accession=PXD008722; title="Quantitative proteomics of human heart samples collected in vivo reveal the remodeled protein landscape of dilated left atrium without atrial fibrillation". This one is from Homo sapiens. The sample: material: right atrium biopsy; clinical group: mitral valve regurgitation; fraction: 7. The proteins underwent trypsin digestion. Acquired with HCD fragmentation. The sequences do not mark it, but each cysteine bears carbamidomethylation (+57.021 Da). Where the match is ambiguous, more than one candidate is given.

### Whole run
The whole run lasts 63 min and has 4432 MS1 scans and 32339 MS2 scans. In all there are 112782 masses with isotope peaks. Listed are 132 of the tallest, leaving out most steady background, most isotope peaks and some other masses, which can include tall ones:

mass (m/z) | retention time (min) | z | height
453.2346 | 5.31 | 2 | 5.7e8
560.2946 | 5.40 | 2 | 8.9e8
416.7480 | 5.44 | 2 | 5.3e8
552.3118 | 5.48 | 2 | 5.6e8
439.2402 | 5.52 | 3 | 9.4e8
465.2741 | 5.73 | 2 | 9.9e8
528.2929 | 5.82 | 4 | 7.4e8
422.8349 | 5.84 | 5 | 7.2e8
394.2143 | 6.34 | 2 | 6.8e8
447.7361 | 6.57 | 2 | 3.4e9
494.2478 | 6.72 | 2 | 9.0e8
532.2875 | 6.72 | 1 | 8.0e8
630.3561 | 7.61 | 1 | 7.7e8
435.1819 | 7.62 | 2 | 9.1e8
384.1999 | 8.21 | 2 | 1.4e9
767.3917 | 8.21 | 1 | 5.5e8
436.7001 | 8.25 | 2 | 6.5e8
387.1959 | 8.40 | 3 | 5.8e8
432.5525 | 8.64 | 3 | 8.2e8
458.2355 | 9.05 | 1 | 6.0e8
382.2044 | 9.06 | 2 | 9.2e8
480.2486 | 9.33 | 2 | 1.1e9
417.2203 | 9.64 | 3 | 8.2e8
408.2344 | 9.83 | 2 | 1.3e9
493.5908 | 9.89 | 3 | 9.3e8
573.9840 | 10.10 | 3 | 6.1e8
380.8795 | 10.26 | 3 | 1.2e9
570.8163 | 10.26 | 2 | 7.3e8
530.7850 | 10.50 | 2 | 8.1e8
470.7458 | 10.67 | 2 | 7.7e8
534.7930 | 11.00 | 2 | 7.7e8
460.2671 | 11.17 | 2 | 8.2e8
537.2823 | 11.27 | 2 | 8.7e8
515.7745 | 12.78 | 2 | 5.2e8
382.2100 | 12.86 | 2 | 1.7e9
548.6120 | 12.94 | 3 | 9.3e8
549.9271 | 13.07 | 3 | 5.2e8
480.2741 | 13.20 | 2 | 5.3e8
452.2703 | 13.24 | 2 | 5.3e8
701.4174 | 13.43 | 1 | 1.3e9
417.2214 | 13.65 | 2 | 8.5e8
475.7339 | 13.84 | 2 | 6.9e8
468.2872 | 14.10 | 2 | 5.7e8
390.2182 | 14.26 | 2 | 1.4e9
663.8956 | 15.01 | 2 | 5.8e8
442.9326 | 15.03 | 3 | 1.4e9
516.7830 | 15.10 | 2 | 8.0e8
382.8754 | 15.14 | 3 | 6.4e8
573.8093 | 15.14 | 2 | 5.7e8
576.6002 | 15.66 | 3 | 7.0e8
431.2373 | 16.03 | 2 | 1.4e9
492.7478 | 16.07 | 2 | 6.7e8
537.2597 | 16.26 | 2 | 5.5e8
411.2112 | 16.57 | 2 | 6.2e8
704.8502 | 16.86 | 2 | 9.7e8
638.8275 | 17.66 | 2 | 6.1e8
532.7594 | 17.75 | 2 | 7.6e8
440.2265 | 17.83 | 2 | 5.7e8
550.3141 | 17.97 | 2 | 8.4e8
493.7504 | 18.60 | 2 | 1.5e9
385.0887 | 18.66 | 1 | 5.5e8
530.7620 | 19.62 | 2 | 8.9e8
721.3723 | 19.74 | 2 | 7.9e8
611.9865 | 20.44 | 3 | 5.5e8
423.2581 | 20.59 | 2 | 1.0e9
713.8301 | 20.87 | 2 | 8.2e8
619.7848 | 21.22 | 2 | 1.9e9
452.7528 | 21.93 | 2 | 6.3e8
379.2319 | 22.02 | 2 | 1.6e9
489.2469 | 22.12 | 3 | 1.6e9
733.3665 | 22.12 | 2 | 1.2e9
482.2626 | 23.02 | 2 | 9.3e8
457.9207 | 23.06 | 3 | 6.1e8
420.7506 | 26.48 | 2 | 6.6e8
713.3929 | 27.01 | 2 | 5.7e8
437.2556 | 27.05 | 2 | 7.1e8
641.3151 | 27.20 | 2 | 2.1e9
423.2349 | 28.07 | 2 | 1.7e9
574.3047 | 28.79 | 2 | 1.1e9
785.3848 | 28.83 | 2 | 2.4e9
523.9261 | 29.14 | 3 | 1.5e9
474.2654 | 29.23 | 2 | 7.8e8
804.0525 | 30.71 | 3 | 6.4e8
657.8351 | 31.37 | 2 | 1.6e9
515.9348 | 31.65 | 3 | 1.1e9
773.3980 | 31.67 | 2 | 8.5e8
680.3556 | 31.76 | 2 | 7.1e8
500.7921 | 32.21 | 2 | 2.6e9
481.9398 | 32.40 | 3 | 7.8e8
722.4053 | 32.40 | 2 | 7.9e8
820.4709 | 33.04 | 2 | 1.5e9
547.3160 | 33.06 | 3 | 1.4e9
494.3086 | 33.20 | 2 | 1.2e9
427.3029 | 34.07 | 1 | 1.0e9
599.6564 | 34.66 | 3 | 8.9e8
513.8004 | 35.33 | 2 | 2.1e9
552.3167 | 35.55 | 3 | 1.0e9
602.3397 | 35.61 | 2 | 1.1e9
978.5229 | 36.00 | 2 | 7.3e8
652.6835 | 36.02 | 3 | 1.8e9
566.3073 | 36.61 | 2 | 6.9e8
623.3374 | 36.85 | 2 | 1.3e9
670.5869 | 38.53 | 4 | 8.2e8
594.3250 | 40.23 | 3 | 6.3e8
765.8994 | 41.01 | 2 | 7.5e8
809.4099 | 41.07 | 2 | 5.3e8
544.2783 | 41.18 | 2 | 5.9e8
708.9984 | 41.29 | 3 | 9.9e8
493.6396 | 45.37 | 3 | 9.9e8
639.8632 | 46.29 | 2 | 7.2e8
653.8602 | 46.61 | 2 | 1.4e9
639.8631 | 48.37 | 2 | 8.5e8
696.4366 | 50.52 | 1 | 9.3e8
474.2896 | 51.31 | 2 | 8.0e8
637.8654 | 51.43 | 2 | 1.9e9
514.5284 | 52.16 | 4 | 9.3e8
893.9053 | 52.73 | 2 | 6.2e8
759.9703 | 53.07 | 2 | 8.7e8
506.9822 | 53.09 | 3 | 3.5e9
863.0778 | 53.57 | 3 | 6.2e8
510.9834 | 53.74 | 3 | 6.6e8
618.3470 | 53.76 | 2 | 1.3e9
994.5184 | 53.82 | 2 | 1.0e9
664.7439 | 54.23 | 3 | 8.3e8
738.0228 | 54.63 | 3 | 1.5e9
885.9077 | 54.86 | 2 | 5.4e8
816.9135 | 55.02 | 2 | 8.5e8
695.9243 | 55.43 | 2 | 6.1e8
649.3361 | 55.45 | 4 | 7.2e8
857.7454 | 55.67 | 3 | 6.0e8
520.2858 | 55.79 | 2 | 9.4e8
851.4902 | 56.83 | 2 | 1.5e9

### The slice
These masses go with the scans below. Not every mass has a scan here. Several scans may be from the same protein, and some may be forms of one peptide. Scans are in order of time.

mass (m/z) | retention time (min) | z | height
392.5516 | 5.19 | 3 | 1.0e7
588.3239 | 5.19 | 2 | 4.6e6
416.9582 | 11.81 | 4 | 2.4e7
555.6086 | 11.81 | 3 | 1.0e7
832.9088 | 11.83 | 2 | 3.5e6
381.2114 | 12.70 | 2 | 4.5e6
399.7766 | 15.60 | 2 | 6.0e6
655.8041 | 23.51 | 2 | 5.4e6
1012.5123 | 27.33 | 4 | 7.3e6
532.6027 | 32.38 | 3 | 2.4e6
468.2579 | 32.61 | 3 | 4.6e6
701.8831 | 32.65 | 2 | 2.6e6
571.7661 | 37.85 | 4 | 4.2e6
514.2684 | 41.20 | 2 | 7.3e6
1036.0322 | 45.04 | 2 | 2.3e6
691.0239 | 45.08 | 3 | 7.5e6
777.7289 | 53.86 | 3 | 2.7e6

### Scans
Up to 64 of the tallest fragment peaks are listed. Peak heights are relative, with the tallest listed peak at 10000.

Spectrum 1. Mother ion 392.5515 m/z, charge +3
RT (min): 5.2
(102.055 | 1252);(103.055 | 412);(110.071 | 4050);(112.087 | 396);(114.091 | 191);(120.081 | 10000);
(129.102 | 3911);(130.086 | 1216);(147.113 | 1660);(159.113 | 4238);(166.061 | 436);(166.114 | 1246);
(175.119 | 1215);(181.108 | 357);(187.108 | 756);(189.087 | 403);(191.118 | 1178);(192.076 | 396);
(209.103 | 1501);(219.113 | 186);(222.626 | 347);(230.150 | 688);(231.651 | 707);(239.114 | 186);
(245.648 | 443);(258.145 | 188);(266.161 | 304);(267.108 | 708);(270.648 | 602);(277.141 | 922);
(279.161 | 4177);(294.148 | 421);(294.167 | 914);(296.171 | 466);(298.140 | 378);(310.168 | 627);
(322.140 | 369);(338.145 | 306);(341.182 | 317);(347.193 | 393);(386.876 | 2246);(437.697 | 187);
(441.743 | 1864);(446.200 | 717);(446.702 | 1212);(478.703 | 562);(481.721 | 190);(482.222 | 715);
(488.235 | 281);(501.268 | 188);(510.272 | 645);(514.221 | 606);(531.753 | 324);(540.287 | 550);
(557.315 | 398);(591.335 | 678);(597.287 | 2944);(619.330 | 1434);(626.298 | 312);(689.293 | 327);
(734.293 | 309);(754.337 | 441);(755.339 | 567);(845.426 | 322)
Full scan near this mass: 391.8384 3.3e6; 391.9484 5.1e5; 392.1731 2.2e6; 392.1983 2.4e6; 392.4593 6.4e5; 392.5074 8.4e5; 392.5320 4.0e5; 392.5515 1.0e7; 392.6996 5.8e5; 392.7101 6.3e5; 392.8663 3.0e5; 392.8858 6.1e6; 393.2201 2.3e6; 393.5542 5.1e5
Ranking:
1. HRPVEPERR | secure
Source protein: Large ribosomal subunit protein bL19m (MRPL19, P49406)
Explained peaks:
102.055	Imm-E
110.071	Imm-H
112.087	Imm-R-17
166.114	y2(2+)
175.119	y1
187.108	b3-18(2+)
245.648	b4(2+)
270.648	y4-17(2+)
277.141	b2-17
279.161	y4(2+)
294.167	b2
310.168	b5(2+)
386.876	parent-17(3+)
441.743	y7(2+)
501.268	b8(2+)
540.287	y4-17
557.315	y4
591.335	a5
619.330	b5
845.426	b7

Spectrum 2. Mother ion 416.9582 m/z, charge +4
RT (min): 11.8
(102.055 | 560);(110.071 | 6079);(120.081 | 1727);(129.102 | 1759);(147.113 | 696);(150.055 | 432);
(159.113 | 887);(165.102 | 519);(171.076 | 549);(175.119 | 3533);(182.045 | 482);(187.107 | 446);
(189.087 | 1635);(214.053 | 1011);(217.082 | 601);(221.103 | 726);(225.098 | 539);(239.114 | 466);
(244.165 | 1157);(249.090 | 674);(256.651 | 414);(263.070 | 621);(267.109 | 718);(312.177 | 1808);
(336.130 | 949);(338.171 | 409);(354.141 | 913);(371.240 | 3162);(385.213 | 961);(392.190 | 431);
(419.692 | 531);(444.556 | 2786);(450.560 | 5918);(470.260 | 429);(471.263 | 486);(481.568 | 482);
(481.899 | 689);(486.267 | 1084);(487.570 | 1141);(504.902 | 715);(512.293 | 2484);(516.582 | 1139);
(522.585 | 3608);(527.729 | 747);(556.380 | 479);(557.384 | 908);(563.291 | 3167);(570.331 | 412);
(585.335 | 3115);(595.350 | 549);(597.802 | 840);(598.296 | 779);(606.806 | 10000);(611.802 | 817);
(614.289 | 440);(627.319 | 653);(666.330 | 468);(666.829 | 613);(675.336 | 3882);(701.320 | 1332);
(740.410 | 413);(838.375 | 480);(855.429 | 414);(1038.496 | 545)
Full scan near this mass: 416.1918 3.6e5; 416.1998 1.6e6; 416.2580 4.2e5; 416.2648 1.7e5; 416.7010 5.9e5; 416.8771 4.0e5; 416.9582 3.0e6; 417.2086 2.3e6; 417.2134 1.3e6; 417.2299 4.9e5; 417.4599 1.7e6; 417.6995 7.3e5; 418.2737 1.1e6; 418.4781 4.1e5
Ranking:
1. VSEHSGGRDLDSLHR | secure
Source protein: Thioredoxin domain-containing protein 5 (TXNDC5, Q8NBS9)
Explained peaks:
102.055	Imm-E
110.071	Imm-H
159.113	a2
175.119	y1
187.107	b2
189.087	internal SE-28
217.082	internal SE
225.098	internal HS
239.114	internal EH-28
256.651	y4(2+)
267.109	internal EH
312.177	y2
336.130	internal SEH-18
338.171	y12(4+)
354.141	internal SEH
392.190	y14(4+)
450.560	y12(3+)
512.293	y4
522.585	y14(3+)
563.291	y10(2+)
597.802	y11-18(2+)
598.296	y11-17(2+)
606.806	y11(2+)
627.319	y5
666.330	y12-18(2+)
666.829	y12-17(2+)
675.336	y12(2+)
740.410	y6
855.429	y7
1038.496	b10

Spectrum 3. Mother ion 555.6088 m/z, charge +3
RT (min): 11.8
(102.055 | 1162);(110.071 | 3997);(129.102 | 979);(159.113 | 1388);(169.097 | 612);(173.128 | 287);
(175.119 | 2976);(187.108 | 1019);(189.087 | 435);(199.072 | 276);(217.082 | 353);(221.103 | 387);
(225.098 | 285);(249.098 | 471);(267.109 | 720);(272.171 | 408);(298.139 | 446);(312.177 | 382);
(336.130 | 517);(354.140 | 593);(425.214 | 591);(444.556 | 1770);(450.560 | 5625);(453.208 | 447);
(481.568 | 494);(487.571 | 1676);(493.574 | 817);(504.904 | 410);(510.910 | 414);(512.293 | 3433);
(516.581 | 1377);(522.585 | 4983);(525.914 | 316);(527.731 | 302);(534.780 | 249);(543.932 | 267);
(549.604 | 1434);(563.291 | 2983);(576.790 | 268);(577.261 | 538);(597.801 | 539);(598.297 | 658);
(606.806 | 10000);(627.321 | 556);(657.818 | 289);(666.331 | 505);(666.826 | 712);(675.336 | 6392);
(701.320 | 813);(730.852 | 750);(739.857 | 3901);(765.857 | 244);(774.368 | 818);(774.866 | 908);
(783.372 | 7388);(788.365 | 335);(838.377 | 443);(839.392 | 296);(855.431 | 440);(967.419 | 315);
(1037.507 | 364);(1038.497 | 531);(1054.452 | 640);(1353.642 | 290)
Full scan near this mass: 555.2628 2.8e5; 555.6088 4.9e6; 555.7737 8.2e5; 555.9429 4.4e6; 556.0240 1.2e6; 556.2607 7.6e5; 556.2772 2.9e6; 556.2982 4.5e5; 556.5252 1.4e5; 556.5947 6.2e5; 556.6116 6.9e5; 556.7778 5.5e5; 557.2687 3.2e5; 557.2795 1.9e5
Same neutral mass as scan 2, at another charge and at about the same time. Recurring here: scan 2's y4, y5, y7, y10(2+), y11(2+), y12(2+), y12(3+) and y14(3+).
Ranking:
1. VSEHSGGRDLDSLHR | secure
Source protein: Thioredoxin domain-containing protein 5 (TXNDC5, Q8NBS9)
Explained peaks:
102.055	Imm-E
110.071	Imm-H
159.113	a2
169.097	b2-18
175.119	y1
187.108	b2
189.087	internal SE-28
199.072	internal SE-18
217.082	internal SE
225.098	internal HS
249.098	internal EH-18
267.109	internal EH
298.139	b3-18
312.177	y2
336.130	internal SEH-18
354.140	internal SEH
425.214	a4
450.560	y12(3+)
453.208	b4
493.574	y13(3+)
512.293	y4
522.585	y14(3+)
534.780	y9(2+)
549.604	parent-18(3+)
563.291	y10(2+)
577.261	b11(2+)
597.801	y11-18(2+)
598.297	y11-17(2+)
606.806	y11(2+)
627.321	y5
666.331	y12-18(2+)
666.826	y12-17(2+)
675.336	y12(2+)
730.852	y13-18(2+)
739.857	y13(2+)
774.368	y14-18(2+)
774.866	y14-17(2+)
783.372	y14(2+)
855.431	y7
1038.497	b10
1353.642	b13

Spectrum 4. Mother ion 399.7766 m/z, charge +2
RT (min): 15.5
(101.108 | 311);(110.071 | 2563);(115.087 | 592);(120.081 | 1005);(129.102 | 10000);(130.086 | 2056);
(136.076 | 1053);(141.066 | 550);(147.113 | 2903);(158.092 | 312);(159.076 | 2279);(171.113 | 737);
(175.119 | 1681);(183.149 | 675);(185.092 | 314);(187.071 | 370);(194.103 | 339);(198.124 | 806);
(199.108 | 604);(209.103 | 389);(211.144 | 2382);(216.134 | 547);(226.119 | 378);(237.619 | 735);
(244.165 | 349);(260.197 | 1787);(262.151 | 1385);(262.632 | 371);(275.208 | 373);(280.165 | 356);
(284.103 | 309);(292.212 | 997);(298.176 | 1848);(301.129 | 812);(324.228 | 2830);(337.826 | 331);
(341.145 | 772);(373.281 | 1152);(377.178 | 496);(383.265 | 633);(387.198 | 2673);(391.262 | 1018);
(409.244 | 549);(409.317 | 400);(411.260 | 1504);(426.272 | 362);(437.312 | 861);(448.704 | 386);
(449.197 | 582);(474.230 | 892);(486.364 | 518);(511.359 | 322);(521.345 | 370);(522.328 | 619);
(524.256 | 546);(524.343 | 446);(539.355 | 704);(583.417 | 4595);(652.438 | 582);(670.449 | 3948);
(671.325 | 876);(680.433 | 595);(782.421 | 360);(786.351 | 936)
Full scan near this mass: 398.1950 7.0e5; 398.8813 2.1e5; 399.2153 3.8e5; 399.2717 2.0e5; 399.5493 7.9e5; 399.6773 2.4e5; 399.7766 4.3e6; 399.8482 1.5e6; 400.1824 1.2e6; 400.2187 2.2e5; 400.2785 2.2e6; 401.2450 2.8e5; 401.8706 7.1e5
Ranking:
1. KSPLILK | secure
Source protein: Cardiomyopathy-associated protein 5 (CMYA5, Q8N3K9)
Explained peaks:
101.108	a1
129.102	y1-18
130.086	y1-17
147.113	y1
198.124	b2-18
199.108	b2-17
216.134	b2
260.197	y2
280.165	internal SPL-18
292.212	y5(2+)
298.176	internal SPL
324.228	internal PLI
373.281	y3
391.262	parent-17(2+)
409.244	b4-17
411.260	internal SPLI
426.272	b4
437.312	internal PLIL
486.364	y4
511.359	a5
521.345	b5-18
522.328	b5-17
539.355	b5
583.417	y5
652.438	b6
670.449	y6
Likely co-fragmented peptide: DAPQDFHPDR/3 at m/z 399.85, with y1 175.119, b2 187.071, y3 387.198, y4 524.256, y5 671.325, y6 786.351

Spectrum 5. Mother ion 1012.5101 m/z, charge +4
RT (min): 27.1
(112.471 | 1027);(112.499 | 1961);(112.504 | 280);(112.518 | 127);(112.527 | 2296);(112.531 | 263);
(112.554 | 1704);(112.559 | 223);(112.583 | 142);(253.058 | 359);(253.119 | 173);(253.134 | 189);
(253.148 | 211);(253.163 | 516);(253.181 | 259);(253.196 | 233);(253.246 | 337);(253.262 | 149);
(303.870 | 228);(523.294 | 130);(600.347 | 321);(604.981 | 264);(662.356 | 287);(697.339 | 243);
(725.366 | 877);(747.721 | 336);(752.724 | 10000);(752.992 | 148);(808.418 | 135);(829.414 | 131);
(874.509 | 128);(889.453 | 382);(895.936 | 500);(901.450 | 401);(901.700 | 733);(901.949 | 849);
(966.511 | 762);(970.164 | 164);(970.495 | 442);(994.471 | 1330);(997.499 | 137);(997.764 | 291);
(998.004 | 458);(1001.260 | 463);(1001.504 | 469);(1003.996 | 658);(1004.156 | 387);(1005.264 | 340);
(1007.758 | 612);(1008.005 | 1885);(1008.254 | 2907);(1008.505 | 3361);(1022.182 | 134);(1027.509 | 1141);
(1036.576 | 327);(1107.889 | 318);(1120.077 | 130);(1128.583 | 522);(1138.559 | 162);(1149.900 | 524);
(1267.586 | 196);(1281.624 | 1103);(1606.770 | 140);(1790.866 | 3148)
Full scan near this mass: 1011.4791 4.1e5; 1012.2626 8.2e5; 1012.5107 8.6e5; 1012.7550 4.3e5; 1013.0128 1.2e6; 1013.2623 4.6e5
Ranking:
1. VKTDRPLPENPYHSRPRPDPSPEIEGDLQPATHGSR picked at isotope +1 | probable
Source protein: NADH dehydrogenase [ubiquinone] 1 alpha subcomplex subunit 8 (NDUFA8, P51970)
Explained peaks:
600.347	b5
725.366	y7
752.724	b19(3+)
889.453	b23(3+)
895.936	y17(2+)
966.511	y9
970.164	b25(3+)
970.495	b25(3+) M+1
1004.156	y27(3+)
1007.758	parent-18(4+)
1008.005	parent-17(4+)
1008.254	parent-17(4+) M+1
1008.505	parent-17(4+) M+2
1027.509	b27(3+)
1036.576	b9
1107.889	b29(3+)
1120.077	b19-17(2+)
1128.583	b19(2+)
1138.559	y11
1606.770	y15
1790.866	y17

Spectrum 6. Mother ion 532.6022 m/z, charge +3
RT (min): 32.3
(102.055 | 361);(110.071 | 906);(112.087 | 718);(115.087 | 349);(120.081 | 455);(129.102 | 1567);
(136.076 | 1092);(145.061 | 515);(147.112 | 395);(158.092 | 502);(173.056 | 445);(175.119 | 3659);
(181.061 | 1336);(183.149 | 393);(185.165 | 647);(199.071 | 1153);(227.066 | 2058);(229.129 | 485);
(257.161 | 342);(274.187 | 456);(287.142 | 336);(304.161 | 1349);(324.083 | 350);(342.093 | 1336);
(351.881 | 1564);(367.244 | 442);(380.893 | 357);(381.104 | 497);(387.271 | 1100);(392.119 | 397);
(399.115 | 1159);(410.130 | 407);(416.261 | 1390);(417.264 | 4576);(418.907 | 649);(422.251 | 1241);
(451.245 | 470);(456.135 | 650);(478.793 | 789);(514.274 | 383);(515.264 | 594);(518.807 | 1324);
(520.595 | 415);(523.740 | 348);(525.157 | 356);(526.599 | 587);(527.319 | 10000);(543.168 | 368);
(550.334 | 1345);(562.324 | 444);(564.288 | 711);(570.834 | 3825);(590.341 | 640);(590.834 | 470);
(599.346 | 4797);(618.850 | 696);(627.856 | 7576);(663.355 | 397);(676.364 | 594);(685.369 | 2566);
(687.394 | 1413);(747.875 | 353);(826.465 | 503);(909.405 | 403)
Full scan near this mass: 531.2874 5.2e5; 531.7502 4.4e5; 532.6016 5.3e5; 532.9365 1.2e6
Ranking:
1. (pyro)-QDDGGSPIRHYLVR | secure
Source protein: Neural cell adhesion molecule 1 (NCAM1, P13591)
Explained peaks:
110.071	Imm-H
112.087	Imm-R-17
136.076	Imm-Y
145.061	internal GS
158.092	y1-17
173.056	internal DG
175.119	y1
199.071	a2
227.066	b2
257.161	y2-17
274.187	y2
324.083	b3-18
342.093	b3
367.244	internal PIR
381.104	b4-18
387.271	y3
399.115	b4
418.907	y11(3+)
422.251	y6(2+)
456.135	b5
478.793	y7(2+)
518.807	y8-17(2+)
523.740	b10(2+)
525.157	b6-18
526.599	parent-18(3+)
527.319	y8(2+)
543.168	b6
550.334	y4
562.324	y9-17(2+)
570.834	y9(2+)
590.341	y10-18(2+)
590.834	y10-17(2+)
599.346	y10(2+)
618.850	y11-18(2+)
627.856	y11(2+)
676.364	y12-18(2+)
685.369	y12(2+)
687.394	y5
826.465	y6-17
909.405	b9

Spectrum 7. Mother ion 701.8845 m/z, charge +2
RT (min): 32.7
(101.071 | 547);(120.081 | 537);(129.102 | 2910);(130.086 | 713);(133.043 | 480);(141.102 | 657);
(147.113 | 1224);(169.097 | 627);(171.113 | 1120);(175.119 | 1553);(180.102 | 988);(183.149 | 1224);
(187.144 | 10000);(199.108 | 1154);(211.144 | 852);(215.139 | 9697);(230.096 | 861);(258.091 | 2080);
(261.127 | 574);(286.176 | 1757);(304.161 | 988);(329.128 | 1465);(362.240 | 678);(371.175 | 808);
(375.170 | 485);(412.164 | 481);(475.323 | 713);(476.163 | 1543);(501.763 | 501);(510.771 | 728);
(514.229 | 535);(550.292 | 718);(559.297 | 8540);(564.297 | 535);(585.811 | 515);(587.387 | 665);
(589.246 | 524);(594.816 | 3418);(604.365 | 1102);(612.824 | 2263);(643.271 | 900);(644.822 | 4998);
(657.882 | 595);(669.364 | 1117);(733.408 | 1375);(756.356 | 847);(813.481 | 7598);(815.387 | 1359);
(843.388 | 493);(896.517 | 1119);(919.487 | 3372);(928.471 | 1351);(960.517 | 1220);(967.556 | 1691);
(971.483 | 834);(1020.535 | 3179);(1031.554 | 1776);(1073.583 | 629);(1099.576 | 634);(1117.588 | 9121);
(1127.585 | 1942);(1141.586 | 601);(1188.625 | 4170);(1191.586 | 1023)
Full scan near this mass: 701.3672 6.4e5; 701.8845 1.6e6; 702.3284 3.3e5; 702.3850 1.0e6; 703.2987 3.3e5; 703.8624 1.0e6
Ranking:
1. TLAPTWEELSKK | secure
Source protein: Thioredoxin domain-containing protein 5 (TXNDC5, Q8NBS9)
Explained peaks:
129.102	y1-18
130.086	y1-17
141.102	internal AP-28
147.113	y1
169.097	internal AP
171.113	internal PT-28
187.144	a2
199.108	internal PT
215.139	b2
286.176	b3
362.240	y3
475.323	y4
501.763	y8-18(2+)
510.771	y8(2+)
514.229	internal PTWE
550.292	y9-18(2+)
559.297	y9(2+)
585.811	y10-18(2+)
594.816	y10(2+)
604.365	y5
643.271	internal PTWEE
733.408	y6
756.356	internal PTWEEL
919.487	y7
1020.535	y8
1099.576	y9-18
1117.588	y9
1188.625	y10
Likely co-fragmented peptide: IPCAM(ox)PETVVIR/2 at m/z 701.37, with y1 175.119, b2 211.144, b3 371.175, y5 587.387, b5 589.246, y7 813.481, y8 960.517, y9 1031.554, y10 1191.586

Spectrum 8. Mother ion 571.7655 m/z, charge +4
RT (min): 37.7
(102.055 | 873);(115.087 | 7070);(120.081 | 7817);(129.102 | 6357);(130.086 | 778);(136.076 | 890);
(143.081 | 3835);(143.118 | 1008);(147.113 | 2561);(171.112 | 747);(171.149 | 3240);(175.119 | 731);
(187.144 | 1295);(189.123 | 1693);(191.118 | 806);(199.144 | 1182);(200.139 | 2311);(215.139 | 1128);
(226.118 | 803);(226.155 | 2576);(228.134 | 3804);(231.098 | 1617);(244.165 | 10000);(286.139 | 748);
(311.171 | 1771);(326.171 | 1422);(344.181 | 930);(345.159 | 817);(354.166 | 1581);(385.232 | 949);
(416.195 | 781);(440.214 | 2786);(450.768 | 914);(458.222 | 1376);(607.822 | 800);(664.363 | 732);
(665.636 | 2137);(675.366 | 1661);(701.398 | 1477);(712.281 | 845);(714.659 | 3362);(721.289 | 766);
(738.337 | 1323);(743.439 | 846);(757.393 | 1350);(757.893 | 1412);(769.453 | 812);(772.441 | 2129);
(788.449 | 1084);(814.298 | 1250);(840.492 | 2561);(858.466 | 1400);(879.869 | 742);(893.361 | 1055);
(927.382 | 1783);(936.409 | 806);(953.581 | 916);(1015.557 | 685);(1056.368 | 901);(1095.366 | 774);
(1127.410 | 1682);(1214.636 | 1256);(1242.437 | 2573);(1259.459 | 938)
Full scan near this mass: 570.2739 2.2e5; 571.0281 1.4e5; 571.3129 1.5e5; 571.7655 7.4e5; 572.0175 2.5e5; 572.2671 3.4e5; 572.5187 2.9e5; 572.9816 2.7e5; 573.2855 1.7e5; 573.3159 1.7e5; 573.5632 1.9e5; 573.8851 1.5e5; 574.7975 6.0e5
Ranking: no reliable match

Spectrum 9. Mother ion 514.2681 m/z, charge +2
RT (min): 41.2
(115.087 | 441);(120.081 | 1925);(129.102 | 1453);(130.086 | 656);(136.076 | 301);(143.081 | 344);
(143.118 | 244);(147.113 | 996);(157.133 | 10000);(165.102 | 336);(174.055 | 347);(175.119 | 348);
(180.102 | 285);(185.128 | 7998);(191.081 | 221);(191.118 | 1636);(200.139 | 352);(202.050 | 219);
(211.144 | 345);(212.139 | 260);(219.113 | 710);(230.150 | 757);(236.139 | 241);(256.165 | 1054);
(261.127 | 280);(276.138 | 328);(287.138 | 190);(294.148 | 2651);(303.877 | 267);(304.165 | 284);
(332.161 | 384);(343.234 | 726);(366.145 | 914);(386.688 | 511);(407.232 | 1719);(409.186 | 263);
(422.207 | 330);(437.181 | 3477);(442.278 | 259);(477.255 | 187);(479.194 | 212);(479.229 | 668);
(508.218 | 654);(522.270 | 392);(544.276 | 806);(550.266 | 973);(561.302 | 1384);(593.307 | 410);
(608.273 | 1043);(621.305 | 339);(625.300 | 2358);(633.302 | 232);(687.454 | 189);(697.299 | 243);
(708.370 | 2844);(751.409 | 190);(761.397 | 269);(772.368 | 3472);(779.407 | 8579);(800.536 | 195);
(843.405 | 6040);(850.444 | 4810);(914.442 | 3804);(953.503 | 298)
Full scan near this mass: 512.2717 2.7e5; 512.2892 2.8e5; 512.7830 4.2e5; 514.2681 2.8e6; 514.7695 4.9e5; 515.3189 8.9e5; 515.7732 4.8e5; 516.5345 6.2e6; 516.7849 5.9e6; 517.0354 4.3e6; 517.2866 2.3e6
Ranking:
1. LAAFW(diox)LM(ox)K | probable
Source protein: Regulator of microtubule dynamics protein 1 (RMDN1, Q96DB5)
Explained peaks:
115.087	internal AA-28
120.081	Imm-F
129.102	y1-18
130.086	y1-17
143.081	internal AA
147.113	y1
157.133	a2
185.128	b2
191.118	internal AF-28
219.113	internal AF
230.150	y2-64
256.165	b3
261.127	internal LM(ox)
276.138	y2-18
294.148	y2
304.165	internal W(diox)L-28
332.161	internal W(diox)L
343.234	y3-64
366.145	internal FW(diox)
386.688	y5(2+)
407.232	y3
422.207	y6(2+)
437.181	internal AFW(diox)
479.194	internal W(diox)LM(ox)
479.229	internal FW(diox)L
508.218	internal AAFW(diox)
550.266	internal AFW(diox)L
561.302	y4-64
593.307	a5
608.273	y4-17
621.305	b5
625.300	y4
708.370	y5-64
772.368	y5
779.407	y6-64
843.405	y6
850.444	y7-64
914.442	y7

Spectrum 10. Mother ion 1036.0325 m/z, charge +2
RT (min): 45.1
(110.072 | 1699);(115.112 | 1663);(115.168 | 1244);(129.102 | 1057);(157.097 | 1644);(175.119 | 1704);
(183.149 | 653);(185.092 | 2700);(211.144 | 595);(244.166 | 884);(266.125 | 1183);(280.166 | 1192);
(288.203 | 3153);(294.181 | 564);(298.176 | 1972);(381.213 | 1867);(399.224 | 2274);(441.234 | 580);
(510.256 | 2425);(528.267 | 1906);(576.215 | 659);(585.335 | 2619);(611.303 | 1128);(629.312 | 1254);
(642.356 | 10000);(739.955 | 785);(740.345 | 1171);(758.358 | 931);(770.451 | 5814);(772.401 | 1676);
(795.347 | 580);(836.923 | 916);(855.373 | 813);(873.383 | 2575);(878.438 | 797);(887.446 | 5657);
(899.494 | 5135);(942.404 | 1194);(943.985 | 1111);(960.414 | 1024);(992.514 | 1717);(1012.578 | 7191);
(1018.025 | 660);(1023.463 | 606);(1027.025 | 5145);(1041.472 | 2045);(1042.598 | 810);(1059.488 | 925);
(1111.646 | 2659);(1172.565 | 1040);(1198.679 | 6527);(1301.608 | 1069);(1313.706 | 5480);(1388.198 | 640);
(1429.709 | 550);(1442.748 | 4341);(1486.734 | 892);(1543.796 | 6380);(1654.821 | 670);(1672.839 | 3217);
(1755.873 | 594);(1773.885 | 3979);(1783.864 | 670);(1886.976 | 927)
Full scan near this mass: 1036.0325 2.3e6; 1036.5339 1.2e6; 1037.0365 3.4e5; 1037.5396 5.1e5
Ranking:
1. SPITETEDSVLEKGPAELR | secure
Source protein: Cardiomyopathy-associated protein 5 (CMYA5, Q8N3K9)
Explained peaks:
157.097	a2
175.119	y1
183.149	internal PI-28
185.092	b2
211.144	internal PI
280.166	b3-18
288.203	y2
298.176	b3
381.213	b4-18
399.224	b4
441.234	internal PITE
510.256	b5-18
528.267	b5
585.335	y5
611.303	b6-18
629.312	b6
642.356	y6
740.345	b7-18
758.358	b7
770.451	y7
772.401	y14(2+)
836.923	y15(2+)
855.373	b8-18
873.383	b8
878.438	y16-18(2+)
887.446	y16(2+)
899.494	y8
942.404	b9-18
943.985	y17(2+)
960.414	b9
992.514	y18(2+)
1012.578	y9
1027.025	parent-18(2+)
1041.472	b10-18
1059.488	b10
1111.646	y10
1172.565	b11
1198.679	y11
1301.608	b12
1313.706	y12
1429.709	b13
1442.748	y13
1486.734	b14
1543.796	y14
1654.821	b16
1672.839	y15
1755.873	y16-18
1773.885	y16
1783.864	b17
1886.976	y17

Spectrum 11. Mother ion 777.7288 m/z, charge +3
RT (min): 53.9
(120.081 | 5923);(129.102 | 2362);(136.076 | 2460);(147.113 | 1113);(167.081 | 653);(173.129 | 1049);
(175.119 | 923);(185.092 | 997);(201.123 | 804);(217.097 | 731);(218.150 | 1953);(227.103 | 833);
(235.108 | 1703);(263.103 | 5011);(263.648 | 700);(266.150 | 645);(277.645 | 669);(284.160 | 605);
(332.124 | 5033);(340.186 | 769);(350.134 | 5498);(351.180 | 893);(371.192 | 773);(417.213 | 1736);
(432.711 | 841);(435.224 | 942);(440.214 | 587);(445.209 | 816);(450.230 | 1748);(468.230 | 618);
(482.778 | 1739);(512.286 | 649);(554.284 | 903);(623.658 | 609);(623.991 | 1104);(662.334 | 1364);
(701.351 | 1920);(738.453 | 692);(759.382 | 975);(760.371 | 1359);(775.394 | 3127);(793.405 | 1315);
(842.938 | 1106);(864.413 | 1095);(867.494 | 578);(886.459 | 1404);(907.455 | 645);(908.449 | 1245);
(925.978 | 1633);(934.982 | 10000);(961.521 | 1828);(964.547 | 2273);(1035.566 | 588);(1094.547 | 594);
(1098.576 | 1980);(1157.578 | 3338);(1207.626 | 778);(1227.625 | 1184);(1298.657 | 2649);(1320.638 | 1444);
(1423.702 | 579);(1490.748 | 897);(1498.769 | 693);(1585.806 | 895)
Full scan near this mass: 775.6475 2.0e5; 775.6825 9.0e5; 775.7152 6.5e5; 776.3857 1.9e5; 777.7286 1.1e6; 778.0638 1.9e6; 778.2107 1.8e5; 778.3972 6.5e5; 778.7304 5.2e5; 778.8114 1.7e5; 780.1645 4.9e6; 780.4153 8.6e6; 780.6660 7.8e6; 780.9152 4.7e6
Ranking:
1. FDSLPSVSSIAEHSVLSEVEAK | secure
Source protein: Cardiomyopathy-associated protein 5 (CMYA5, Q8N3K9)
Explained peaks:
120.081	Imm-F
129.102	y1-18
147.113	y1
167.081	internal PS-18
185.092	internal PS
201.123	y2-17
218.150	y2
235.108	a2
263.103	b2
266.150	internal PSV-18
284.160	internal PSV
332.124	b3-18
350.134	b3
371.192	internal PSVS
445.209	b4-18
662.334	y6
793.405	y15(2+)
842.938	y16(2+)
886.459	y17(2+)
925.978	y18-18(2+)
934.982	y18(2+)
961.521	y9
1098.576	y10
1227.625	y11
1298.657	y12
1498.769	y14
1585.806	y15

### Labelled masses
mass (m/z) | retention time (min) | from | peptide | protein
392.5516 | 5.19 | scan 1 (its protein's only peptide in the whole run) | HRPVEPERR | MRPL19 (rests on one peptide)
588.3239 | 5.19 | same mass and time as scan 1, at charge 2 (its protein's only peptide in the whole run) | HRPVEPERR | MRPL19 (rests on one peptide)
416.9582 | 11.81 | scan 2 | VSEHSGGRDLDSLHR | TXNDC5
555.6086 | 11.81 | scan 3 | VSEHSGGRDLDSLHR | TXNDC5
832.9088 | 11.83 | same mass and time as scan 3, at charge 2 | VSEHSGGRDLDSLHR | TXNDC5
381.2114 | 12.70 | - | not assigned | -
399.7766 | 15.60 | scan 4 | KSPLILK | CMYA5
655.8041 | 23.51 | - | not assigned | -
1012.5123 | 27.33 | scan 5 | VKTDRPLPENPYHSRPRPDPSPEIEGDLQPATHGSR picked at isotope +1 | NDUFA8
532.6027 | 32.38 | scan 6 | (pyro)-QDDGGSPIRHYLVR | NCAM1
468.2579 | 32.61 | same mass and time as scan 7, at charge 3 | TLAPTWEELSKK | TXNDC5
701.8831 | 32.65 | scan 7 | TLAPTWEELSKK | TXNDC5
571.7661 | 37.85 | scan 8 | not assigned | -
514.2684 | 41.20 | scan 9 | LAAFW(diox)LM(ox)K | RMDN1
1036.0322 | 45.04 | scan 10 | SPITETEDSVLEKGPAELR | CMYA5
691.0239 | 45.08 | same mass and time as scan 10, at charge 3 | SPITETEDSVLEKGPAELR | CMYA5
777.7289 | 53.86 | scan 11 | FDSLPSVSSIAEHSVLSEVEAK | CMYA5

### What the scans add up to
- Scans 2, 3 and 7: 2 peptides of Thioredoxin domain-containing protein 5 (TXNDC5, Q8NBS9). These scans cover residues 355-366 and 408-422 of its 432 residues.
- Scans 4, 10 and 11: 3 peptides of Cardiomyopathy-associated protein 5 (CMYA5, Q8N3K9). These scans cover residues 718-724, 1445-1466 and 1659-1677 of its 4069 residues.